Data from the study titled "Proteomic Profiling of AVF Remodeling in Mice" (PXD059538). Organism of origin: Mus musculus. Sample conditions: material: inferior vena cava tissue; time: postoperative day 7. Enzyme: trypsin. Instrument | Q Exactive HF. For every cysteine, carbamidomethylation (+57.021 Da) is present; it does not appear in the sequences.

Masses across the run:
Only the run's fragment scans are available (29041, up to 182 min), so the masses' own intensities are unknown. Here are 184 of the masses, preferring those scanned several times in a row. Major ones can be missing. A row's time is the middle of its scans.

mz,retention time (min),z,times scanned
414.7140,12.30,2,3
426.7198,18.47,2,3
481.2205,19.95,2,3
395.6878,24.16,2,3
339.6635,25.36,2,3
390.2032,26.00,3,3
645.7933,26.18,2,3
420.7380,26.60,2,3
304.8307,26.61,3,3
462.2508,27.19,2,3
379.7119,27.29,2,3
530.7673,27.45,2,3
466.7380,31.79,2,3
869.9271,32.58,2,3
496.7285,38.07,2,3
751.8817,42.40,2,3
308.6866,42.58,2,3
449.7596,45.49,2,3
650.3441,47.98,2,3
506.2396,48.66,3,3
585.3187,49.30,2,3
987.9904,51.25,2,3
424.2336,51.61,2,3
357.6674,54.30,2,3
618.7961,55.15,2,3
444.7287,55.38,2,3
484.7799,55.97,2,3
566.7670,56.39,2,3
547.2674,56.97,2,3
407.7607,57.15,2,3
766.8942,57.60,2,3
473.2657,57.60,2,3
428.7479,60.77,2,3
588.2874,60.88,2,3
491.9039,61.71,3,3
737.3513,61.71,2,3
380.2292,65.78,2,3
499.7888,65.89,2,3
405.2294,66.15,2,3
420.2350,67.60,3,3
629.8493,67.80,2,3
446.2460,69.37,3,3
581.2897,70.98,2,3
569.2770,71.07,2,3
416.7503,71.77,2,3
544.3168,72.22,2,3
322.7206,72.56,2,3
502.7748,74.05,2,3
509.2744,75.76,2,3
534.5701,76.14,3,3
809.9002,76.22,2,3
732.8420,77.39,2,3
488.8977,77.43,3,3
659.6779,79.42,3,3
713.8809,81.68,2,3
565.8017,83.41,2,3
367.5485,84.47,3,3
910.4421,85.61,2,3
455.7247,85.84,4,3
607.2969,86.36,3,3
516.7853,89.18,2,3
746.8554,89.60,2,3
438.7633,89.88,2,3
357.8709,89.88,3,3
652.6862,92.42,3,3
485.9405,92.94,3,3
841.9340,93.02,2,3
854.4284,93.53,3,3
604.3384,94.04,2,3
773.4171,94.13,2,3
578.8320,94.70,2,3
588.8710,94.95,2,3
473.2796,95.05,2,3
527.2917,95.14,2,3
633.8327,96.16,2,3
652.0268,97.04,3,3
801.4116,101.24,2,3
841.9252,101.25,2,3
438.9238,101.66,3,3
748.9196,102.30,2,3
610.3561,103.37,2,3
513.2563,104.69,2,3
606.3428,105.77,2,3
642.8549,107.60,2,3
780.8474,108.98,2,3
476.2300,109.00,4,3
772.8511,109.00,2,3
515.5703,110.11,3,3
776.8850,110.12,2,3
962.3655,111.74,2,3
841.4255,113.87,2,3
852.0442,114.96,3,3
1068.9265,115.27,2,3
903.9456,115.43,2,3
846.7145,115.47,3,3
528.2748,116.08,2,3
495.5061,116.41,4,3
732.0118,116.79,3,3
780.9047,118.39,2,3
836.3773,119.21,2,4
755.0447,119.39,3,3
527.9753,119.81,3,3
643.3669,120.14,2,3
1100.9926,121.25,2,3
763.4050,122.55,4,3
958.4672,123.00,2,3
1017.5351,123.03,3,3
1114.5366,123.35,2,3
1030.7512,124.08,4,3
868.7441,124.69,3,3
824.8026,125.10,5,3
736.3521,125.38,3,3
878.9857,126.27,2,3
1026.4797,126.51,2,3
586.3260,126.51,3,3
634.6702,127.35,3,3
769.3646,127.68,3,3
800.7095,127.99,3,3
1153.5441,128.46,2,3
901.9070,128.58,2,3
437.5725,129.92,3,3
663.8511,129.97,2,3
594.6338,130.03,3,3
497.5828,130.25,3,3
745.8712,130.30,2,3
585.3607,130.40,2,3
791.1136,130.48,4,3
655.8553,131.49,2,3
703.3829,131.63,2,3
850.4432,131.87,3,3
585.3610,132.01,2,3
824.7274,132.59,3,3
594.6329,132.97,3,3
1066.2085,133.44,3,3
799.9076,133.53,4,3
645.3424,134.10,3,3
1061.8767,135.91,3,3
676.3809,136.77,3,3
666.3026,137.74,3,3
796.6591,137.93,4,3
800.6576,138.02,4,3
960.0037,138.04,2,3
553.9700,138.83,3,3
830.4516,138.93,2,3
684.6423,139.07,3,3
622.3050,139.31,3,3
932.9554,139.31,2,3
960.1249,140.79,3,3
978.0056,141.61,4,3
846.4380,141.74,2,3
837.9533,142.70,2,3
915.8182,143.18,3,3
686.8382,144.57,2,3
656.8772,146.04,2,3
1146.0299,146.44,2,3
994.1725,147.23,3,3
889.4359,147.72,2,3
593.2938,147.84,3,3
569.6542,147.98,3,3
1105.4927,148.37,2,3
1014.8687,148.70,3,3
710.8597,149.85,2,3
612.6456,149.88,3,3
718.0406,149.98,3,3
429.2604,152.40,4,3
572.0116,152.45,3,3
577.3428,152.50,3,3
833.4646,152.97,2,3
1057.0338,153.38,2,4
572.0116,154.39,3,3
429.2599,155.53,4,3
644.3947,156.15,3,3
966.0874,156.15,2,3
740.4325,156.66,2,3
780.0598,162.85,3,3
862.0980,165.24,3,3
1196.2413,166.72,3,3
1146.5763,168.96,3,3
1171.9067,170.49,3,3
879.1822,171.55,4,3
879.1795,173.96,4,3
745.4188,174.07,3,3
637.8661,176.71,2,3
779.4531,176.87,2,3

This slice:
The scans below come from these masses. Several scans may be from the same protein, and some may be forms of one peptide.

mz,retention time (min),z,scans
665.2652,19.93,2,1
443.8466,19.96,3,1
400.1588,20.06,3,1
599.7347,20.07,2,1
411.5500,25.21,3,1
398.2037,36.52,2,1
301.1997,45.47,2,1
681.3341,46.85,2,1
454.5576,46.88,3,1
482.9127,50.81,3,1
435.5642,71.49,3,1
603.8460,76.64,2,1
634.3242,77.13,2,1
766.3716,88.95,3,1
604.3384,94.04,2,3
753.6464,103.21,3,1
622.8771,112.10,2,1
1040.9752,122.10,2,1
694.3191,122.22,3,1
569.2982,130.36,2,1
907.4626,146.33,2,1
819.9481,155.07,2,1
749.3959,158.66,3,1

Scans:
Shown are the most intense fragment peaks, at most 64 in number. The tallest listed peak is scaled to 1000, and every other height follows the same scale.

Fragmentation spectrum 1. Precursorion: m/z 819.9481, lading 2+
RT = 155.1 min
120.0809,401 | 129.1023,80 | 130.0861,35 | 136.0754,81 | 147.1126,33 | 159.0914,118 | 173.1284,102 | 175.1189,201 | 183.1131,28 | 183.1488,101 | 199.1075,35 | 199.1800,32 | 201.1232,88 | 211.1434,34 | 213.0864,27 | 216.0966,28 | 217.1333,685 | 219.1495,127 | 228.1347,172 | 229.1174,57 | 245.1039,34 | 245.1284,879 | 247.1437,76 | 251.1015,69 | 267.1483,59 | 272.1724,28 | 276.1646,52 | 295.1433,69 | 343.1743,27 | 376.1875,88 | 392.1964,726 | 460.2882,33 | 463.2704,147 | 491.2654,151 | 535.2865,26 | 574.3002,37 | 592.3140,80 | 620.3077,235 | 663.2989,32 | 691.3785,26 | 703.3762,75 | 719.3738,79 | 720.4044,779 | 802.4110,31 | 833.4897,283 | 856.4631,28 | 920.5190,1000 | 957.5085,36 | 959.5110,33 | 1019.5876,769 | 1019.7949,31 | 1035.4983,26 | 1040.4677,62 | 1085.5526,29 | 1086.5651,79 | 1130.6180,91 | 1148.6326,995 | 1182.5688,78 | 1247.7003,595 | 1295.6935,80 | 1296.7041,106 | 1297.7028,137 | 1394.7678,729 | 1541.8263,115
Top hit: PFFVEVSLPYSVVR - secure
Fragment assignments:
imm F 120.0809
imm Y 136.0754
internal-SL-CO 173.1284
y1 175.1189
internal-SL-H2O 183.1131
internal-LP-CO 183.1488
internal-SL 201.1232
internal-LP 211.1434
a2 217.1333
internal-FV-CO 219.1495
internal-VE 229.1174
b2 245.1284
internal-FV 247.1437
internal-YS 251.1015
internal-FF-CO 267.1483
internal-FF 295.1433
internal-FVE 376.1875
b3 392.1964
y4 460.2882
a4 463.2704
b4 491.2654
a5 592.3140
b5 620.3077
a6 691.3785
y6-NH3 703.3762
b6 719.3738
y6 720.4044
y7 833.4897
y8 920.5190
y9 1019.5876
y10-H2O 1130.6180
y10 1148.6326
y11 1247.7003
y12 1394.7678
y13 1541.8263

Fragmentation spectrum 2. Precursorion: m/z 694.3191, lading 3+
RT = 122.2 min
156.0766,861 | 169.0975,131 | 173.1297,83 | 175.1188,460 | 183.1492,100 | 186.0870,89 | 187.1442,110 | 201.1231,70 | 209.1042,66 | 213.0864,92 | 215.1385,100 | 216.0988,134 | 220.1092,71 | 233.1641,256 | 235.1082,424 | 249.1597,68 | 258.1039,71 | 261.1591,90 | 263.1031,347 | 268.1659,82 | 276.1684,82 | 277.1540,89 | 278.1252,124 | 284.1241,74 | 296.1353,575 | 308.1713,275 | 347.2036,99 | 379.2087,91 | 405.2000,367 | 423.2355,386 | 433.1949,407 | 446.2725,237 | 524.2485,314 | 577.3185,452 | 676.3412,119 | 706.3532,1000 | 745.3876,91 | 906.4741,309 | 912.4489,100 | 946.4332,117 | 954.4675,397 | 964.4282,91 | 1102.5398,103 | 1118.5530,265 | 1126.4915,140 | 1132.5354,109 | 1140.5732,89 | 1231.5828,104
Top hit: DFLSQEGADPDSIEMVATR - secure
Fragment assignments:
y1 175.1188
a2 235.1082
b2 263.1031
y2 276.1684
internal-ADP 284.1241
y3 347.2036
y4 446.2725
y5 577.3185
y6 706.3532
y8 906.4741
y10 1118.5530

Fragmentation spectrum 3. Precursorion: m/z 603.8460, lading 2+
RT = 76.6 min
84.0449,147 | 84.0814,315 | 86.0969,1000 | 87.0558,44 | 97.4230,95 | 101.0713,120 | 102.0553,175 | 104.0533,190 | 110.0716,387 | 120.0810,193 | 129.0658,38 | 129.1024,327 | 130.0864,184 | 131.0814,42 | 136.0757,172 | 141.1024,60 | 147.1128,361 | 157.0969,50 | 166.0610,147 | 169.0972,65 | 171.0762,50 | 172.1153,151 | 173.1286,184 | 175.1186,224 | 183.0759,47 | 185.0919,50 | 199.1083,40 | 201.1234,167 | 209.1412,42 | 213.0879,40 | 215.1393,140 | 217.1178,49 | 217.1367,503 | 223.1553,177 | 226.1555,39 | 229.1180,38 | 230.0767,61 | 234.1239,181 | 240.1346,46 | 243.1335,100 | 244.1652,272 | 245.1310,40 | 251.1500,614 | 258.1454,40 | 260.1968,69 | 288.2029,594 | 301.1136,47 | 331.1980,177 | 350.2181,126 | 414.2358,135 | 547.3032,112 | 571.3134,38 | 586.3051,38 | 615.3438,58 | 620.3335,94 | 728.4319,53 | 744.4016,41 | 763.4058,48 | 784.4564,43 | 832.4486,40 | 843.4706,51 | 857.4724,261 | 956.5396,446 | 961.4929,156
Top hit: LHVEINGISPK - secure
Fragment assignments:
imm E-H2O 84.0449
imm K-NH3 84.0814
imm L/I 86.0969
imm N 87.0558
imm E 102.0553
imm H 110.0716
y1-H2O 129.1024
y1-NH3 130.0864
y1 147.1128
internal-SP-CO 157.0969
internal-IS-CO 173.1286
internal-SP 185.0919
internal-IS 201.1234
internal-EI-CO 215.1393
a2 223.1553
y2-H2O 226.1555
internal-VE 229.1180
internal-GIS-H2O 240.1346
internal-EI 243.1335
y2 244.1652
b2 251.1500
internal-GIS 258.1454
y3 331.1980
b3 350.2181
y10(2+) 547.3032
y6 615.3438
y7 728.4319
b7 763.4058
y8 857.4724
y9 956.5396

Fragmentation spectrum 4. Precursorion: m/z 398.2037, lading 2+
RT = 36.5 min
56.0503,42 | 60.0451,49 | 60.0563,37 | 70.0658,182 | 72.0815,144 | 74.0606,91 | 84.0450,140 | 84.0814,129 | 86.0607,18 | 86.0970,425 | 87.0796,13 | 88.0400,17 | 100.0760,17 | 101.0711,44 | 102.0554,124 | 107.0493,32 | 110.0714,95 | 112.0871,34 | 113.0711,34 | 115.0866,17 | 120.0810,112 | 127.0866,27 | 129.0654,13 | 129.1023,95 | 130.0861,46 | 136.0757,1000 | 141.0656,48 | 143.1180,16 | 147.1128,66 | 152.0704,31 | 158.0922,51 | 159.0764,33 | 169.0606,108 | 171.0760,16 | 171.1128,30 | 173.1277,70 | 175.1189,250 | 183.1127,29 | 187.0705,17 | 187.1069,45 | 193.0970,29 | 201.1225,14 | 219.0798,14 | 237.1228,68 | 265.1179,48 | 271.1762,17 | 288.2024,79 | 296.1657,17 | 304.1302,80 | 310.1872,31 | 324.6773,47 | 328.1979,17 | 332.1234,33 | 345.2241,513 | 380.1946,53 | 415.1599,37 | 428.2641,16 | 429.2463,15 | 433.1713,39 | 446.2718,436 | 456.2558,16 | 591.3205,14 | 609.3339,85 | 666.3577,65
Top hit: EGYTGLR - secure
Fragment assignments:
imm T 74.0606
imm E-H2O 84.0450
imm L/I 86.0970
a1 102.0554
imm R-NH3 112.0871
imm Y 136.0757
internal-GL-CO 143.1180
y1-NH3 158.0922
a2 159.0764
b2-H2O 169.0606
internal-GL 171.1128
y1 175.1189
b2 187.0705
internal-YT-CO 237.1228
internal-YT 265.1179
y2-NH3 271.1762
y2 288.2024
y5-H2O(2+) 296.1657
y6-H2O(2+) 324.6773
y3-NH3 328.1979
b3-H2O 332.1234
y3 345.2241
y4-H2O 428.2641
y4-NH3 429.2463
b4-H2O 433.1713
y4 446.2718
y5-H2O 591.3205
y5 609.3339
y6 666.3577

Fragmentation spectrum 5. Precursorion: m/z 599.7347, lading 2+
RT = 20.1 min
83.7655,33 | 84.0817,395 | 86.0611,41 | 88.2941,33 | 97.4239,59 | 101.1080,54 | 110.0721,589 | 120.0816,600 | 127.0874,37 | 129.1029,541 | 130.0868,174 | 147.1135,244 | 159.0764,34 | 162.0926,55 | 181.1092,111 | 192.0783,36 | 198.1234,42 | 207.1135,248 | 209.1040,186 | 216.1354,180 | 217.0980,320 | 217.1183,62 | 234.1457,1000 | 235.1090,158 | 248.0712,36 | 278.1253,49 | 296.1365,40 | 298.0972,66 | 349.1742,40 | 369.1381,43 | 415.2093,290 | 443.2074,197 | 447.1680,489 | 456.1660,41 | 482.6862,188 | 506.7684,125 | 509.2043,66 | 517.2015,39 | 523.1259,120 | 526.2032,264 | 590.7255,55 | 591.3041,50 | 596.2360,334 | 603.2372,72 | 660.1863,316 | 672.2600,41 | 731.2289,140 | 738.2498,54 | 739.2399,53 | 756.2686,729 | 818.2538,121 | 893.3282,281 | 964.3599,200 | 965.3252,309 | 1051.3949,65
Top hit: FSAHCSCDSK - secure
Fragment assignments:
imm K-NH3 84.0817
imm K 101.1080
imm H 110.0721
imm F 120.0816
y1-H2O 129.1029
y1-NH3 130.0868
y1 147.1135
internal-SA 159.0764
internal-AH-CO 181.1092
a2 207.1135
internal-AH 209.1040
y2-H2O 216.1354
b2-H2O 217.0980
y2-NH3 217.1183
y2 234.1457
b2 235.1090
internal-CS 248.0712
internal-SAH-H2O 278.1253
internal-SAH 296.1365
internal-HC 298.0972
y3 349.1742
internal-AHC 369.1381
a4 415.2093
b4 443.2074
y7(2+) 447.1680
internal-SAHC 456.1660
y8(2+) 482.6862
y4 509.2043
y9-H2O(2+) 517.2015
internal-CSCD 523.1259
y9(2+) 526.2032
y5 596.2360
b5 603.2372
b6-H2O 672.2600
y6-NH3 739.2399
y6 756.2686
y7 893.3282
y8 964.3599
b8 965.3252
y9 1051.3949

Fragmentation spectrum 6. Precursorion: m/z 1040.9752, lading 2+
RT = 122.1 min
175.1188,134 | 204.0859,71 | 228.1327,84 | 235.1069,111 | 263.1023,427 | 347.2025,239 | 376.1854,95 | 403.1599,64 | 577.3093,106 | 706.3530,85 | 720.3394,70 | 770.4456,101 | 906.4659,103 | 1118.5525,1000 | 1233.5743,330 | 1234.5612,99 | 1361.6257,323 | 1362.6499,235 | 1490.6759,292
Same neutral mass as scan 2, at another charge and at about the same time. Shared peaks include that scan's b2, y1, y3, y5, y6, y8 and y10.
Top hit: DFLSQEGADPDSIEMVATR - secure
Fragment assignments:
y1 175.1188
a2 235.1069
b2 263.1023
y3 347.2025
b3 376.1854
y5 577.3093
y6 706.3530
y8 906.4659
y10 1118.5525
y11 1233.5743
y13 1361.6257
y14 1490.6759

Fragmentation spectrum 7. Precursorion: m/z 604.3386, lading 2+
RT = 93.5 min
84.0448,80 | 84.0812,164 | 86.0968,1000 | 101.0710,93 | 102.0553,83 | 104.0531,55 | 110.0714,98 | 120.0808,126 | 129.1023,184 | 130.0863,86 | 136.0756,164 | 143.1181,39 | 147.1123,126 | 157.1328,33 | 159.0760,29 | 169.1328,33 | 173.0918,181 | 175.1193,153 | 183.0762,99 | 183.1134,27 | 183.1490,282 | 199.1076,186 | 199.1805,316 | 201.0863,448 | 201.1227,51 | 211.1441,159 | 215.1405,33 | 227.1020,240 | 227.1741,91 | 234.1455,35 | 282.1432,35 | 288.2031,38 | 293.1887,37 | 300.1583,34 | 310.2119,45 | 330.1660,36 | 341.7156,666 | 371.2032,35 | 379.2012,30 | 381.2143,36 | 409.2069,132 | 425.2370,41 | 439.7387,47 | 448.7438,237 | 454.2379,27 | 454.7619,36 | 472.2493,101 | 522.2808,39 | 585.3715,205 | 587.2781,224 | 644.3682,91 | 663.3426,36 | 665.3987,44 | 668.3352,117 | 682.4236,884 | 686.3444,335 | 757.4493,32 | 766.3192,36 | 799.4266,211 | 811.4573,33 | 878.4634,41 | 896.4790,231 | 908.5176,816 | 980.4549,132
Top hit: EAVPEPPLLSR - secure
Fragment assignments:
imm E-H2O 84.0448
imm L/I 86.0968
a1 102.0553
a2 173.0918
y1 175.1193
b2-H2O 183.0762
internal-LS-H2O 183.1134
internal-PL-CO 183.1490
internal-PE-CO 199.1076
internal-LL-CO 199.1805
b2 201.0863
internal-LS 201.1227
internal-PL 211.1441
internal-PE 227.1020
internal-LL 227.1741
b3-H2O 282.1432
y5(2+) 293.1887
b3 300.1583
y6(2+) 341.7156
b4-H2O 379.2012
y8(2+) 454.7619
y5 585.3715
y6-NH3 665.3987
y6 682.4236
y7 811.4573
y8 908.5176

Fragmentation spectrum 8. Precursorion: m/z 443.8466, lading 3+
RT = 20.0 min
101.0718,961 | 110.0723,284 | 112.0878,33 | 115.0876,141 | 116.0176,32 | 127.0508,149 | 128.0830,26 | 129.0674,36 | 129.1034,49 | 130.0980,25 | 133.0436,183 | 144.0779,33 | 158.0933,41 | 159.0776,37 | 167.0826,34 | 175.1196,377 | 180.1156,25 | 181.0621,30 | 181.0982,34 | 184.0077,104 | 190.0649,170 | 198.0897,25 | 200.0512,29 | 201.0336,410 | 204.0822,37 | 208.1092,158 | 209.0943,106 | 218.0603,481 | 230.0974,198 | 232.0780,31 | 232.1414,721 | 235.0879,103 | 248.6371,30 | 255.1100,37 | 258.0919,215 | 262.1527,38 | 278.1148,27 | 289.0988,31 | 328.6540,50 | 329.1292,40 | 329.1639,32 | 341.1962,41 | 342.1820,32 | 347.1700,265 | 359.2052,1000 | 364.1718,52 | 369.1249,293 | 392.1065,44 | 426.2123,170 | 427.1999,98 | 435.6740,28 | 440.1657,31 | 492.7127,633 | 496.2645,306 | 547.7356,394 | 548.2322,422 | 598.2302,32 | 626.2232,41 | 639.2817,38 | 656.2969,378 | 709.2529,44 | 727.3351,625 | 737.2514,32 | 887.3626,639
Top hit: GCQPCACHPSR - secure
Fragment assignments:
imm Q 101.0718
imm H 110.0723
imm R-NH3 112.0878
imm C(cam) 133.0436
y1-NH3 158.0933
y1 175.1196
a2 190.0649
b2-H2O 200.0512
internal-CA-CO 204.0822
b2 218.0603
internal-PC-CO 230.0974
internal-CA 232.0780
y4(2+) 248.6371
internal-PC 258.0919
y2 262.1527
internal-CQ 289.0988
y5(2+) 328.6540
internal-PCA 329.1292
y3-H2O 341.1962
y3-NH3 342.1820
y3 359.2052
y6(2+) 364.1718
internal-CAC 392.1065
y7-NH3(2+) 435.6740
y8(2+) 492.7127
y4 496.2645
y9-H2O(2+) 547.7356
y9-NH3(2+) 548.2322
internal-PCACH 626.2232
y5 656.2969
y6 727.3351
y7 887.3626

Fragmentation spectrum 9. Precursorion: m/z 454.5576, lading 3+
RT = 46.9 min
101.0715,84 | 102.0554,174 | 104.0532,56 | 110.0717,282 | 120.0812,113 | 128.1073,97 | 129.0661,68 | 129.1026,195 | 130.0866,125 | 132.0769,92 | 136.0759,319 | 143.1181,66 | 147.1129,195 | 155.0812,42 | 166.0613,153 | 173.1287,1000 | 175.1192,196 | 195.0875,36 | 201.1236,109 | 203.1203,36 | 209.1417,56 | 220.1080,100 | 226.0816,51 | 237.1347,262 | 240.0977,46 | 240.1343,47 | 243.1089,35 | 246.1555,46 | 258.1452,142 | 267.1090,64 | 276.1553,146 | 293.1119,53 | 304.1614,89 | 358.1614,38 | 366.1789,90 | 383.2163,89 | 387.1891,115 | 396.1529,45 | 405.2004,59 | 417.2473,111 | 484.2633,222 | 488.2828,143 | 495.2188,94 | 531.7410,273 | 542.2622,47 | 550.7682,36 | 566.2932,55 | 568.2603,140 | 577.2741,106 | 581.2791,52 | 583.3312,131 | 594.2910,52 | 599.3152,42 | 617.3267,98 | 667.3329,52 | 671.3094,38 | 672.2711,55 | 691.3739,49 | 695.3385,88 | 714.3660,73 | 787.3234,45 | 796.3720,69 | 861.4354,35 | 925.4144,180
Top hit: SIVHEEVYEEK - secure
Fragment assignments:
imm E 102.0554
imm H 110.0717
y1-H2O 129.1026
y1-NH3 130.0866
imm Y 136.0759
y1 147.1129
a2 173.1287
b2 201.1236
internal-VH-CO 209.1417
internal-VH 237.1347
y2-H2O 258.1452
internal-HE 267.1090
y2 276.1553
internal-YE 293.1119
internal-EEV 358.1614
internal-VHE 366.1789
y3-H2O 387.1891
internal-HEE 396.1529
y3 405.2004
internal-VHEE 495.2188
y8(2+) 531.7410
b5 566.2932
y4 568.2603
y9(2+) 581.2791
y5 667.3329
b6 695.3385
y6 796.3720
y7 925.4144

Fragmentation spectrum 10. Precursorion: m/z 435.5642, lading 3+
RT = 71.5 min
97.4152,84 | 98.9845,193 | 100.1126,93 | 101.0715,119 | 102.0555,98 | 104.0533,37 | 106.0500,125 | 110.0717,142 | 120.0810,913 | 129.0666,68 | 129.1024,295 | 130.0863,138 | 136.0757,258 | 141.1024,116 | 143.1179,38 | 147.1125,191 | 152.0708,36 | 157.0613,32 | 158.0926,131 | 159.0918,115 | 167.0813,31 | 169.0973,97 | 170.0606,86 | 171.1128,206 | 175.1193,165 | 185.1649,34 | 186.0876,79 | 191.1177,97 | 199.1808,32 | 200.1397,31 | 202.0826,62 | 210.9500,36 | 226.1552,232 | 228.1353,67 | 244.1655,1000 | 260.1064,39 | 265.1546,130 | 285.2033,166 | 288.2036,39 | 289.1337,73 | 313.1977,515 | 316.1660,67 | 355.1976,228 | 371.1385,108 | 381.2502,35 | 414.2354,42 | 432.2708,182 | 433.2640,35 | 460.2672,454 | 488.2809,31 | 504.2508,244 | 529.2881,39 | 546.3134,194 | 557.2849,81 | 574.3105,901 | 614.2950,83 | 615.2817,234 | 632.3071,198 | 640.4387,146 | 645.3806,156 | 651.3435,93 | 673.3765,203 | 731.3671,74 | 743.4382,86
Top hit: RGVFNVQMEPK - secure
Fragment assignments:
imm Q 101.0715
imm E 102.0555
imm M 104.0533
imm F 120.0810
y1-H2O 129.1024
y1-NH3 130.0863
y1 147.1125
internal-VQ-CO 200.1397
y2-H2O 226.1552
internal-VQ 228.1353
y2 244.1655
internal-QM 260.1064
a3 285.2033
b3 313.1977
y3-H2O 355.1976
a4 432.2708
b4 460.2672
y4 504.2508
a5 546.3134
b5-NH3 557.2849
b5 574.3105
y5-H2O 614.2950
y5-NH3 615.2817
y5 632.3071
a6 645.3806
b6 673.3765
y6 731.3671

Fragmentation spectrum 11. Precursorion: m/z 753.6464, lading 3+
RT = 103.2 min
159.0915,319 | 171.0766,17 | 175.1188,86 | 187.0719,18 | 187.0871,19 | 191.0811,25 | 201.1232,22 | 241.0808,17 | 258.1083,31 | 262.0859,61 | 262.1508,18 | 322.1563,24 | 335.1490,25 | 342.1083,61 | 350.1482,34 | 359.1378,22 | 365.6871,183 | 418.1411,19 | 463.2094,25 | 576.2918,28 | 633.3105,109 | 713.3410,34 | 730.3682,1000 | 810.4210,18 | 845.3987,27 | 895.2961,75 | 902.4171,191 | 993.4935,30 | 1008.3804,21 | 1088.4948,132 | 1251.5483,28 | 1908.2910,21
Top hit: TCSECQELYWGDPGLQCR - secure
Fragment assignments:
imm W 159.0915
y1 175.1188
internal-QE 258.1083
b2 262.0859
internal-YW-CO 322.1563
y2 335.1490
internal-YW 350.1482
internal-WGD 359.1378
y6(2+) 365.6871
internal-ECQ 418.1411
y3 463.2094
y4 576.2918
y5 633.3105
y6-NH3 713.3410
y6 730.3682
y7 845.3987
b7 895.2961
y8 902.4171
b8 1008.3804
y9 1088.4948
y10 1251.5483

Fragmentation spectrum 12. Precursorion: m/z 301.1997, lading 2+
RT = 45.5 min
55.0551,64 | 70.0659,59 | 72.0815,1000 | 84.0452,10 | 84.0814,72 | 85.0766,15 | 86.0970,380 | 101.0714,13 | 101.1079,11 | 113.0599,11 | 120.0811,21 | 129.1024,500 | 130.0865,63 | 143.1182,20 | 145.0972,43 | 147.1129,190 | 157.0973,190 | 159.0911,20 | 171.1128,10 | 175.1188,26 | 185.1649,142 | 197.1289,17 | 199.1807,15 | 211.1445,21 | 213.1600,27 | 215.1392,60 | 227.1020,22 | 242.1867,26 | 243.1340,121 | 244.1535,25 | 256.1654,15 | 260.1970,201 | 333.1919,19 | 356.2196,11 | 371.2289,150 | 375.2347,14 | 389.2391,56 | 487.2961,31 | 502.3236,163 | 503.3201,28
Top hit: not identified

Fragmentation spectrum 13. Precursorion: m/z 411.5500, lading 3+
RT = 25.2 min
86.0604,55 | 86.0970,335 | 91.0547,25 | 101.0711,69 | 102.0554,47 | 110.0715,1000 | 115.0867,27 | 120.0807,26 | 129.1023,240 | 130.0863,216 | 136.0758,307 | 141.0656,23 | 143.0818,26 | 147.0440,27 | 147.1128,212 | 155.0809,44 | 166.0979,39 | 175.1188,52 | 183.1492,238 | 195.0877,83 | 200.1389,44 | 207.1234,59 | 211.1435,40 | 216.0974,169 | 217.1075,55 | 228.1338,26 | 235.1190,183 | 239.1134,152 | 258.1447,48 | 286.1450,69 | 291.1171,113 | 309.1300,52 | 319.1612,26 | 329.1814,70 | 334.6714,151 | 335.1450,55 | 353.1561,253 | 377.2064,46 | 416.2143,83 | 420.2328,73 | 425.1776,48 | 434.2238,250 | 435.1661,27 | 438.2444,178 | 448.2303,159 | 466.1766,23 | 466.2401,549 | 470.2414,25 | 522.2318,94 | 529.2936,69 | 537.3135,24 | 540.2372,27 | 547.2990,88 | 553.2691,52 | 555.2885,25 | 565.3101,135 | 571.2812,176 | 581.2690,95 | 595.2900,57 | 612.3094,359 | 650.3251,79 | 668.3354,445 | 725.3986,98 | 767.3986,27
Top hit: HTNLVPHGTEK - secure
Fragment assignments:
imm L/I 86.0970
imm E 102.0554
imm H 110.0715
y1-H2O 129.1023
y1-NH3 130.0863
y1 147.1128
internal-HG 195.0877
internal-NL-CO 200.1389
internal-PH-CO 207.1234
internal-TN 216.0974
internal-NL 228.1338
internal-PH 235.1190
b2 239.1134
y2-H2O 258.1447
y5(2+) 286.1450
internal-TNL 329.1814
y6(2+) 334.6714
b3-H2O 335.1450
b3 353.1561
y3 377.2064
y4-H2O 416.2143
internal-HGTE 425.1776
y4 434.2238
a4 438.2444
b4-H2O 448.2303
b4 466.2401
b9-H2O(2+) 470.2414
internal-PHGTE 522.2318
a5 537.3135
b5-H2O 547.2990
y5-H2O 553.2691
b5 565.3101
y5 571.2812
y6-H2O 650.3251
y6 668.3354
y7 767.3986

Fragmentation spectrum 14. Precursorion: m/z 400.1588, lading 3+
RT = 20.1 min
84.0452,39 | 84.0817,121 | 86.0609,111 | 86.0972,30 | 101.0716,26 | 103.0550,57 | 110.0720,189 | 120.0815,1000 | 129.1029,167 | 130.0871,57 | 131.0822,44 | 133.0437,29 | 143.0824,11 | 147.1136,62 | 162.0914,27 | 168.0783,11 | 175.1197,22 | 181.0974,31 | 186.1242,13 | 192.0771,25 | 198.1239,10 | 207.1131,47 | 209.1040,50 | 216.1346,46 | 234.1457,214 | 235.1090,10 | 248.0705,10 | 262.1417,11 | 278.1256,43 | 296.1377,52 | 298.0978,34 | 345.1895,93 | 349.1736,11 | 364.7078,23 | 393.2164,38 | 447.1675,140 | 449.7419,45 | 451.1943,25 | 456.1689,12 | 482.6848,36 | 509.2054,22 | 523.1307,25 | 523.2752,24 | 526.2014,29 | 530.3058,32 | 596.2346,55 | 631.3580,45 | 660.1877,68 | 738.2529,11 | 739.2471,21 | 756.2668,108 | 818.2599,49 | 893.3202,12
The same neutral mass as scan 5, in a different charge state and at about the same time. Shared peaks include scan 5's y3, y4, y5, y6, y7, y7(2+), y8(2+) and y9(2+).
Top hit: FSAHCSCDSK - secure
Fragment assignments:
imm K-NH3 84.0817
imm H 110.0720
imm F 120.0815
y1-H2O 129.1029
y1-NH3 130.0871
imm C(cam) 133.0437
y1 147.1136
a2 207.1131
internal-AH 209.1040
y2-H2O 216.1346
y2 234.1457
b2 235.1090
internal-CS 248.0705
internal-SAH-H2O 278.1256
internal-SAH 296.1377
internal-HC 298.0978
y3 349.1736
y7(2+) 447.1675
internal-SAHC 456.1689
y8(2+) 482.6848
y4 509.2054
internal-CSCD 523.1307
y9(2+) 526.2014
y5 596.2346
y6-H2O 738.2529
y6-NH3 739.2471
y6 756.2668
y7 893.3202

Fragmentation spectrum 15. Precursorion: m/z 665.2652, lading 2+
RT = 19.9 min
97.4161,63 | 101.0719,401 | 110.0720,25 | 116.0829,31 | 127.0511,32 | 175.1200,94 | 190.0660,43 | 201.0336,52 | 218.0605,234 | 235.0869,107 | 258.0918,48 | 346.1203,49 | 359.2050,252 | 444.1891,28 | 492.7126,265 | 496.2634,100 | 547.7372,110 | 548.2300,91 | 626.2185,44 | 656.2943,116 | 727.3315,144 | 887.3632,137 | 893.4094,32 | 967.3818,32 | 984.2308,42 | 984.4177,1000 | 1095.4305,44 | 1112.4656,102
Same neutral mass as scan 8, in a different charge state and at about the same time. Recurring here: that scan's b2, y1, y3, y4, y5, y6, y7 and y8(2+).
Top hit: GCQPCACHPSR - secure
Fragment assignments:
imm Q 101.0719
imm H 110.0720
y1 175.1200
a2 190.0660
b2 218.0605
internal-PC 258.0918
b3 346.1203
y3 359.2050
y7(2+) 444.1891
y8(2+) 492.7126
y4 496.2634
y9-H2O(2+) 547.7372
y9-NH3(2+) 548.2300
internal-PCACH 626.2185
y5 656.2943
y6 727.3315
y7 887.3632
y8-NH3 967.3818
y8 984.4177
y9 1112.4656

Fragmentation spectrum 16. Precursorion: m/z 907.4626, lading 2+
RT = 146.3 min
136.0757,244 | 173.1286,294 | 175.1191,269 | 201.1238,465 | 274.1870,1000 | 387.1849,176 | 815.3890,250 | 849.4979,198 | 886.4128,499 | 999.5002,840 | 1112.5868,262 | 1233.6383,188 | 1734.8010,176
Top hit: SLADVDTILAHTMGDVR - secure
Fragment assignments:
a2 173.1286
y1 175.1191
b2 201.1238
y2 274.1870
b4 387.1849
y7 815.3890
y8 886.4128
y9 999.5002
y10 1112.5868

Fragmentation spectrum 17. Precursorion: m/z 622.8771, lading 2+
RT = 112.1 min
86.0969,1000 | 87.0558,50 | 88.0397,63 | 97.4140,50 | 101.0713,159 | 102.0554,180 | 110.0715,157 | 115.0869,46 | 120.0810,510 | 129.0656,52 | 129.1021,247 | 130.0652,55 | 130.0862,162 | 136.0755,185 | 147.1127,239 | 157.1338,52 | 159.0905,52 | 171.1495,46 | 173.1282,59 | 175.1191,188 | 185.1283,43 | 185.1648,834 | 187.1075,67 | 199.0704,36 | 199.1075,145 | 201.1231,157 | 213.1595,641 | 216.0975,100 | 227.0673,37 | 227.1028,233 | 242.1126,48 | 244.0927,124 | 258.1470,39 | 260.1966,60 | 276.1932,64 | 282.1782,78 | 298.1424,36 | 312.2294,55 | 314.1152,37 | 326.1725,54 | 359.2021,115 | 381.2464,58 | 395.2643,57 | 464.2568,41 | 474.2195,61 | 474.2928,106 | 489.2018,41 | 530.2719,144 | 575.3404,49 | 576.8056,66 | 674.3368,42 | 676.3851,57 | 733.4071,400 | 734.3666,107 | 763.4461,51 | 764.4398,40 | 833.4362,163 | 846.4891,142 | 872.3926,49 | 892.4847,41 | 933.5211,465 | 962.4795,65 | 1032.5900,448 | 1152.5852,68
Top hit: LVVSLGTTDVLK - secure
Fragment assignments:
imm L/I 86.0969
imm D 88.0397
y1-H2O 129.1021
y1-NH3 130.0862
y1 147.1127
internal-SL-CO 173.1282
a2 185.1648
internal-VS 187.1075
internal-SL 201.1231
b2 213.1595
internal-SLG 258.1470
y2 260.1966
b3 312.2294
b4-H2O 381.2464
y4 474.2928
y5 575.3404
y6 676.3851
y7 733.4071
y8 846.4891
y9 933.5211
y10 1032.5900

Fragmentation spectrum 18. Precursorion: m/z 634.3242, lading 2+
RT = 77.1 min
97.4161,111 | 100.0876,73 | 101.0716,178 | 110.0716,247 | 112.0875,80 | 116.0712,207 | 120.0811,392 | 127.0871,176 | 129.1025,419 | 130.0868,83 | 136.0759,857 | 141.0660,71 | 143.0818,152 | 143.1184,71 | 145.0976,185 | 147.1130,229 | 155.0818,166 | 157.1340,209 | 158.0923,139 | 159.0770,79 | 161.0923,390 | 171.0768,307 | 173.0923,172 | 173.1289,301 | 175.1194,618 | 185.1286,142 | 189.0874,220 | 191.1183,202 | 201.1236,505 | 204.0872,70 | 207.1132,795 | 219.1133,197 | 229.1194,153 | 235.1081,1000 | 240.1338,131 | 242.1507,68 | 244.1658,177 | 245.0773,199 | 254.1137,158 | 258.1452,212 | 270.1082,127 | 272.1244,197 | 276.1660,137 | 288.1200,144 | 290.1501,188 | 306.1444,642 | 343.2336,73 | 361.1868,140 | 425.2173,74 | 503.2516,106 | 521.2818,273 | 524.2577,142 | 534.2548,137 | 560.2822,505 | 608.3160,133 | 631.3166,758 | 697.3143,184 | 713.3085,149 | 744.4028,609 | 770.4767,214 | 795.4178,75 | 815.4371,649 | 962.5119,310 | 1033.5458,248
Top hit: AYAFALAGNQNK - secure
Fragment assignments:
imm Q 101.0716
imm F 120.0811
y1-H2O 129.1025
y1-NH3 130.0868
imm Y 136.0759
y1 147.1130
internal-AL-CO 157.1340
internal-AL 185.1286
internal-AF-CO 191.1183
a2 207.1132
internal-AF 219.1133
b2 235.1081
internal-LAG 242.1507
internal-AFA 290.1501
b3 306.1444
y4 503.2516
b5 524.2577
y5 560.2822
y6 631.3166
y7 744.4028
y8 815.4371
y9 962.5119
y10 1033.5458

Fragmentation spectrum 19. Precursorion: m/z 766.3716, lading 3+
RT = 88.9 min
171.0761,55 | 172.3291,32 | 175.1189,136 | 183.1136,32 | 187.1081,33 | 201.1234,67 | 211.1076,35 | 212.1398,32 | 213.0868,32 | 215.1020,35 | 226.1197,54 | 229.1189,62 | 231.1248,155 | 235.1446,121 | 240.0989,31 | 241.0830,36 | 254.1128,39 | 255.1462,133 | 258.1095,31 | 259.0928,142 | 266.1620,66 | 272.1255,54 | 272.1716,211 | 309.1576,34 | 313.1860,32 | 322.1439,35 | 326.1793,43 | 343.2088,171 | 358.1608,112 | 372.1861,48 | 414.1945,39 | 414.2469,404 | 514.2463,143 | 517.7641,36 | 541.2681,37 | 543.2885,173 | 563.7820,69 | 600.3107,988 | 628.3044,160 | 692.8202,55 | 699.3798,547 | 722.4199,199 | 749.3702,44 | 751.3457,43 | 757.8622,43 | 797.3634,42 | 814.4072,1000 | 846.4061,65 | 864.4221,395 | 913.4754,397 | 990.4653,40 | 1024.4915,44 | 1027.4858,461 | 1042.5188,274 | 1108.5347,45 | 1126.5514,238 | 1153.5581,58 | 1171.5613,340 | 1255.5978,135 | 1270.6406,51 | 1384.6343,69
Top hit: KHPDADSLYVEEVDVGEAAPR - secure
Fragment assignments:
y1 175.1189
internal-SL-H2O 183.1136
internal-VD-CO 187.1081
internal-SL 201.1234
internal-VE-H2O 211.1076
internal-PD 213.0868
internal-VD 215.1020
internal-VE 229.1189
internal-GEA-H2O 240.0989
internal-EE-H2O 241.0830
y2-NH3 255.1462
internal-GEA 258.1095
internal-EE 259.0928
b2 266.1620
internal-DVG 272.1255
y2 272.1716
y3-NH3 326.1793
y3 343.2088
internal-VEE 358.1608
y4 414.2469
b9(2+) 514.2463
y5 543.2885
b10(2+) 563.7820
y6 600.3107
b11(2+) 628.3044
b12(2+) 692.8202
y7 699.3798
b7 751.3457
y8 814.4072
b8-H2O 846.4061
b8 864.4221
y9 913.4754
b9 1027.4858
y10 1042.5188
b10-H2O 1108.5347
b10 1126.5514
y11-H2O 1153.5581
y11 1171.5613
b11 1255.5978
y12 1270.6406
b12 1384.6343

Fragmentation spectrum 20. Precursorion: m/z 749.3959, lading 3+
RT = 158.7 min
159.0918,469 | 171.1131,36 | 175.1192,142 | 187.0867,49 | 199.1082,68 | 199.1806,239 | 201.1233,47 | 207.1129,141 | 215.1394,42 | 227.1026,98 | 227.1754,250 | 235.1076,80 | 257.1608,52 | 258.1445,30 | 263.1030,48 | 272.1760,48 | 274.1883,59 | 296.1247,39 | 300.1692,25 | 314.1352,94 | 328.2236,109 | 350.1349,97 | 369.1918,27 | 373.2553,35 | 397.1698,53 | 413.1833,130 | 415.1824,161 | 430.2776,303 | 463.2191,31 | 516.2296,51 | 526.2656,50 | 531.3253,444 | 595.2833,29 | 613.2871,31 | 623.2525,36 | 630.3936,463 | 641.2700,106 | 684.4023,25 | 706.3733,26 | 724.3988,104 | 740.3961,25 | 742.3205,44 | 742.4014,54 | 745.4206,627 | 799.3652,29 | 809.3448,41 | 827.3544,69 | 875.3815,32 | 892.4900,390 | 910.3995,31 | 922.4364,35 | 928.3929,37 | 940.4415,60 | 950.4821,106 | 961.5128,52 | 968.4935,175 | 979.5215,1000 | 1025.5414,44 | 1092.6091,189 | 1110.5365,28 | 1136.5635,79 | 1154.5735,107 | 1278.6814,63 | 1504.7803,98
Top hit: LLTPTDTPEWLSFDVTGVVR - secure
Fragment assignments:
imm W 159.0918
internal-TP-CO 171.1131
y1 175.1192
internal-TP 199.1082
a2 199.1806
internal-LS 201.1233
internal-SF-CO 207.1129
internal-LT 215.1394
internal-PE 227.1026
b2 227.1754
internal-SF 235.1076
y2-NH3 257.1608
internal-VTG 258.1445
internal-FD 263.1030
internal-WL-CO 272.1760
y2 274.1883
internal-PTD-H2O 296.1247
internal-WL 300.1692
internal-PTD 314.1352
b3 328.2236
internal-SFD 350.1349
y3 373.2553
internal-PEW 413.1833
internal-TPTD 415.1824
y4 430.2776
internal-LSFD 463.2191
internal-PEWL 526.2656
y5 531.3253
y6 630.3936
b7 742.4014
y7 745.4206
y8 892.4900
b9-H2O 950.4821
y9-H2O 961.5128
b9 968.4935
y9 979.5215
y10 1092.6091
b10-H2O 1136.5635
b10 1154.5735
y11 1278.6814
y13 1504.7803

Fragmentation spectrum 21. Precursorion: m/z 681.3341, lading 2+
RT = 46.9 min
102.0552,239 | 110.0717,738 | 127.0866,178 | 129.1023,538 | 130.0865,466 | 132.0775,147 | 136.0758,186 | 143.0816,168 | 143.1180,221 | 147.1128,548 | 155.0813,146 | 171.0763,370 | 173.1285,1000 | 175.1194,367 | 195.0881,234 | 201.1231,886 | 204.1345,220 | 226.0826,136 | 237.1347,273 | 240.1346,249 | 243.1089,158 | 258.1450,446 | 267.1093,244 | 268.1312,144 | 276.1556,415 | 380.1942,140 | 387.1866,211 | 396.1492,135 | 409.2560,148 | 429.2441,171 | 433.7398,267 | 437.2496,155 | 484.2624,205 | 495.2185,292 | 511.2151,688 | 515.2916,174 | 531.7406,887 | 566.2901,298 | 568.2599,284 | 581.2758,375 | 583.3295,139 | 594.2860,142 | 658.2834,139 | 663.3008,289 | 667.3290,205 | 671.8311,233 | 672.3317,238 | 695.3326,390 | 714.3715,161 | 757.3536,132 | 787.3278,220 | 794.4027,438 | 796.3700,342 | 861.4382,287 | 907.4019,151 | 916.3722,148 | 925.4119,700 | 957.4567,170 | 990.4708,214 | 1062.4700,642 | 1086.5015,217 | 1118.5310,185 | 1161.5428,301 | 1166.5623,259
The same neutral mass as scan 9, at another charge and at about the same time. Recurring here: that scan's y1, y2, y4, y5, y6, y7, y8(2+) and y9(2+).
Top hit: SIVHEEVYEEK - secure
Fragment assignments:
imm E 102.0552
imm H 110.0717
y1-H2O 129.1023
y1-NH3 130.0865
imm Y 136.0758
y1 147.1128
a2 173.1285
b2 201.1231
internal-VH 237.1347
y2-H2O 258.1450
internal-HE 267.1093
y2 276.1556
y3-H2O 387.1866
internal-HEE 396.1492
a4 409.2560
b4 437.2496
internal-VHEE 495.2185
y8(2+) 531.7406
b5 566.2901
y4 568.2599
y9(2+) 581.2758
y5 667.3290
precursor-H2O(2+) 672.3317
b6 695.3326
b7 794.4027
y6 796.3700
y7-H2O 907.4019
y7 925.4119
b8 957.4567
y8 1062.4700
b9 1086.5015
y9 1161.5428

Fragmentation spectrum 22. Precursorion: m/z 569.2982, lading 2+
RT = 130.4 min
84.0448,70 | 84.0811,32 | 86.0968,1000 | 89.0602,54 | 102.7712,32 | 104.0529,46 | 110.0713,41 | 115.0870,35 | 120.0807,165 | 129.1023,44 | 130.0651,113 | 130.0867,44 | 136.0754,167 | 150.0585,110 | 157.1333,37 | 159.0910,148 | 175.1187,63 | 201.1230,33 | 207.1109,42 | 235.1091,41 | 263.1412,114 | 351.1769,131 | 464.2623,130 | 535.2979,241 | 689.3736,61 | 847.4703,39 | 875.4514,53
Top hit: no confident match

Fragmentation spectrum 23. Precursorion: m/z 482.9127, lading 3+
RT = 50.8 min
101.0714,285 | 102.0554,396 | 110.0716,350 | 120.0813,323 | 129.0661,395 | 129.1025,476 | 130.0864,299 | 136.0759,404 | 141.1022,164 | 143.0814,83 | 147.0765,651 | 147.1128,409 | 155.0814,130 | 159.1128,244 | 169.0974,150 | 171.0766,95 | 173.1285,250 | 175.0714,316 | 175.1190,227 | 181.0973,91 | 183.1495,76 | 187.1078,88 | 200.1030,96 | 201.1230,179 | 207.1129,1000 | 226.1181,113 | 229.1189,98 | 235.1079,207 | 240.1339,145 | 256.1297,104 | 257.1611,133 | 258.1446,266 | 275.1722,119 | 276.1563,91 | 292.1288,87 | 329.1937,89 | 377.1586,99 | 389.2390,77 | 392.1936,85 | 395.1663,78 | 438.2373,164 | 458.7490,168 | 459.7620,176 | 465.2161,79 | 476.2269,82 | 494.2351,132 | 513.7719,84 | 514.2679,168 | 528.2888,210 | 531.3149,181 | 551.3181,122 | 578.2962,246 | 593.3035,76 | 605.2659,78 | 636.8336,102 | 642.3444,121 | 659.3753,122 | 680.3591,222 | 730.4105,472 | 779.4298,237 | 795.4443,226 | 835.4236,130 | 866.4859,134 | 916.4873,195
Top hit: SSVEQHVELYQK - secure
Fragment assignments:
imm Q 101.0714
imm E 102.0554
imm H 110.0716
y1-H2O 129.1025
y1-NH3 130.0864
imm Y 136.0759
a2 147.0765
y1 147.1128
b2 175.0714
b3-H2O 256.1297
y2-H2O 257.1611
y2-NH3 258.1446
y2 275.1722
internal-EQH-H2O 377.1586
internal-EQH 395.1663
y3 438.2373
y7(2+) 458.7490
internal-VEQH 494.2351
y8-H2O(2+) 513.7719
y8-NH3(2+) 514.2679
y4 551.3181
y9-H2O(2+) 578.2962
y10(2+) 636.8336
y5 680.3591
y6 779.4298
y7 916.4873

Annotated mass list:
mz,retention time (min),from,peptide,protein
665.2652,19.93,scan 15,GCQPCACHPSR,Lamb2
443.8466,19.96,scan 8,GCQPCACHPSR,Lamb2
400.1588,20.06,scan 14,FSAHCSCDSK,Tgfb1
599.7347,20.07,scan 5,FSAHCSCDSK,Tgfb1
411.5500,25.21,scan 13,HTNLVPHGTEK,Mug1
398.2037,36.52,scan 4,EGYTGLR,Lamb2
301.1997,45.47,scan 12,unassigned,-
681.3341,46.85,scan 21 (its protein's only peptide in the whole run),SIVHEEVYEEK,Svs6 (rests on one peptide)
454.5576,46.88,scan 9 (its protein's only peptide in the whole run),SIVHEEVYEEK,Svs6 (rests on one peptide)
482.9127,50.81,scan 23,SSVEQHVELYQK,Tgfb1
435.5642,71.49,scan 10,RGVFNVQMEPK,Eif2s1
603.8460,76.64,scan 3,LHVEINGISPK,Tgfb1
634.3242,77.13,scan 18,AYAFALAGNQNK,Mug1
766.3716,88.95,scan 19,KHPDADSLYVEEVDVGEAAPR,Aimp1
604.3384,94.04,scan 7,EAVPEPPLLSR,Tgfb1
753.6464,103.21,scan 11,TCSECQELYWGDPGLQCR,Lamb2
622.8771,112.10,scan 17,LVVSLGTTDVLK,Cyp20a1
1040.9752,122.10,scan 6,DFLSQEGADPDSIEMVATR,Lamb2
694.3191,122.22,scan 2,DFLSQEGADPDSIEMVATR,Lamb2
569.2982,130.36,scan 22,unassigned,-
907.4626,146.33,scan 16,SLADVDTILAHTMGDVR,Lamb2
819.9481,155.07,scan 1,PFFVEVSLPYSVVR,Mug1 (or a close relative)
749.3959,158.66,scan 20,LLTPTDTPEWLSFDVTGVVR,Tgfb1

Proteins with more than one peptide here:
- Scans 1, 13 and 18: 3 peptides of Murinoglobulin-1 (Mug1, P28665). These scans cover residues 645-655, 793-806 and 1153-1164 of its 1476 residues. 1 of the peptides could also come from a close relative.
- Scans 2, 4, 6, 8, 11, 15 and 16: 5 peptides of Laminin subunit beta-2 (Lamb2, Q61292). These scans cover residues 959-965, 1092-1102, 1125-1142, 1522-1540 and 1566-1582 of its 1799 residues.
- Scans 3, 5, 7, 14, 20 and 23: 5 peptides of Transforming growth factor beta-1 proprotein (Tgfb1, P04202). These scans cover residues 142-152, 162-173, 186-205, 219-228 and 232-242 of its 390 residues.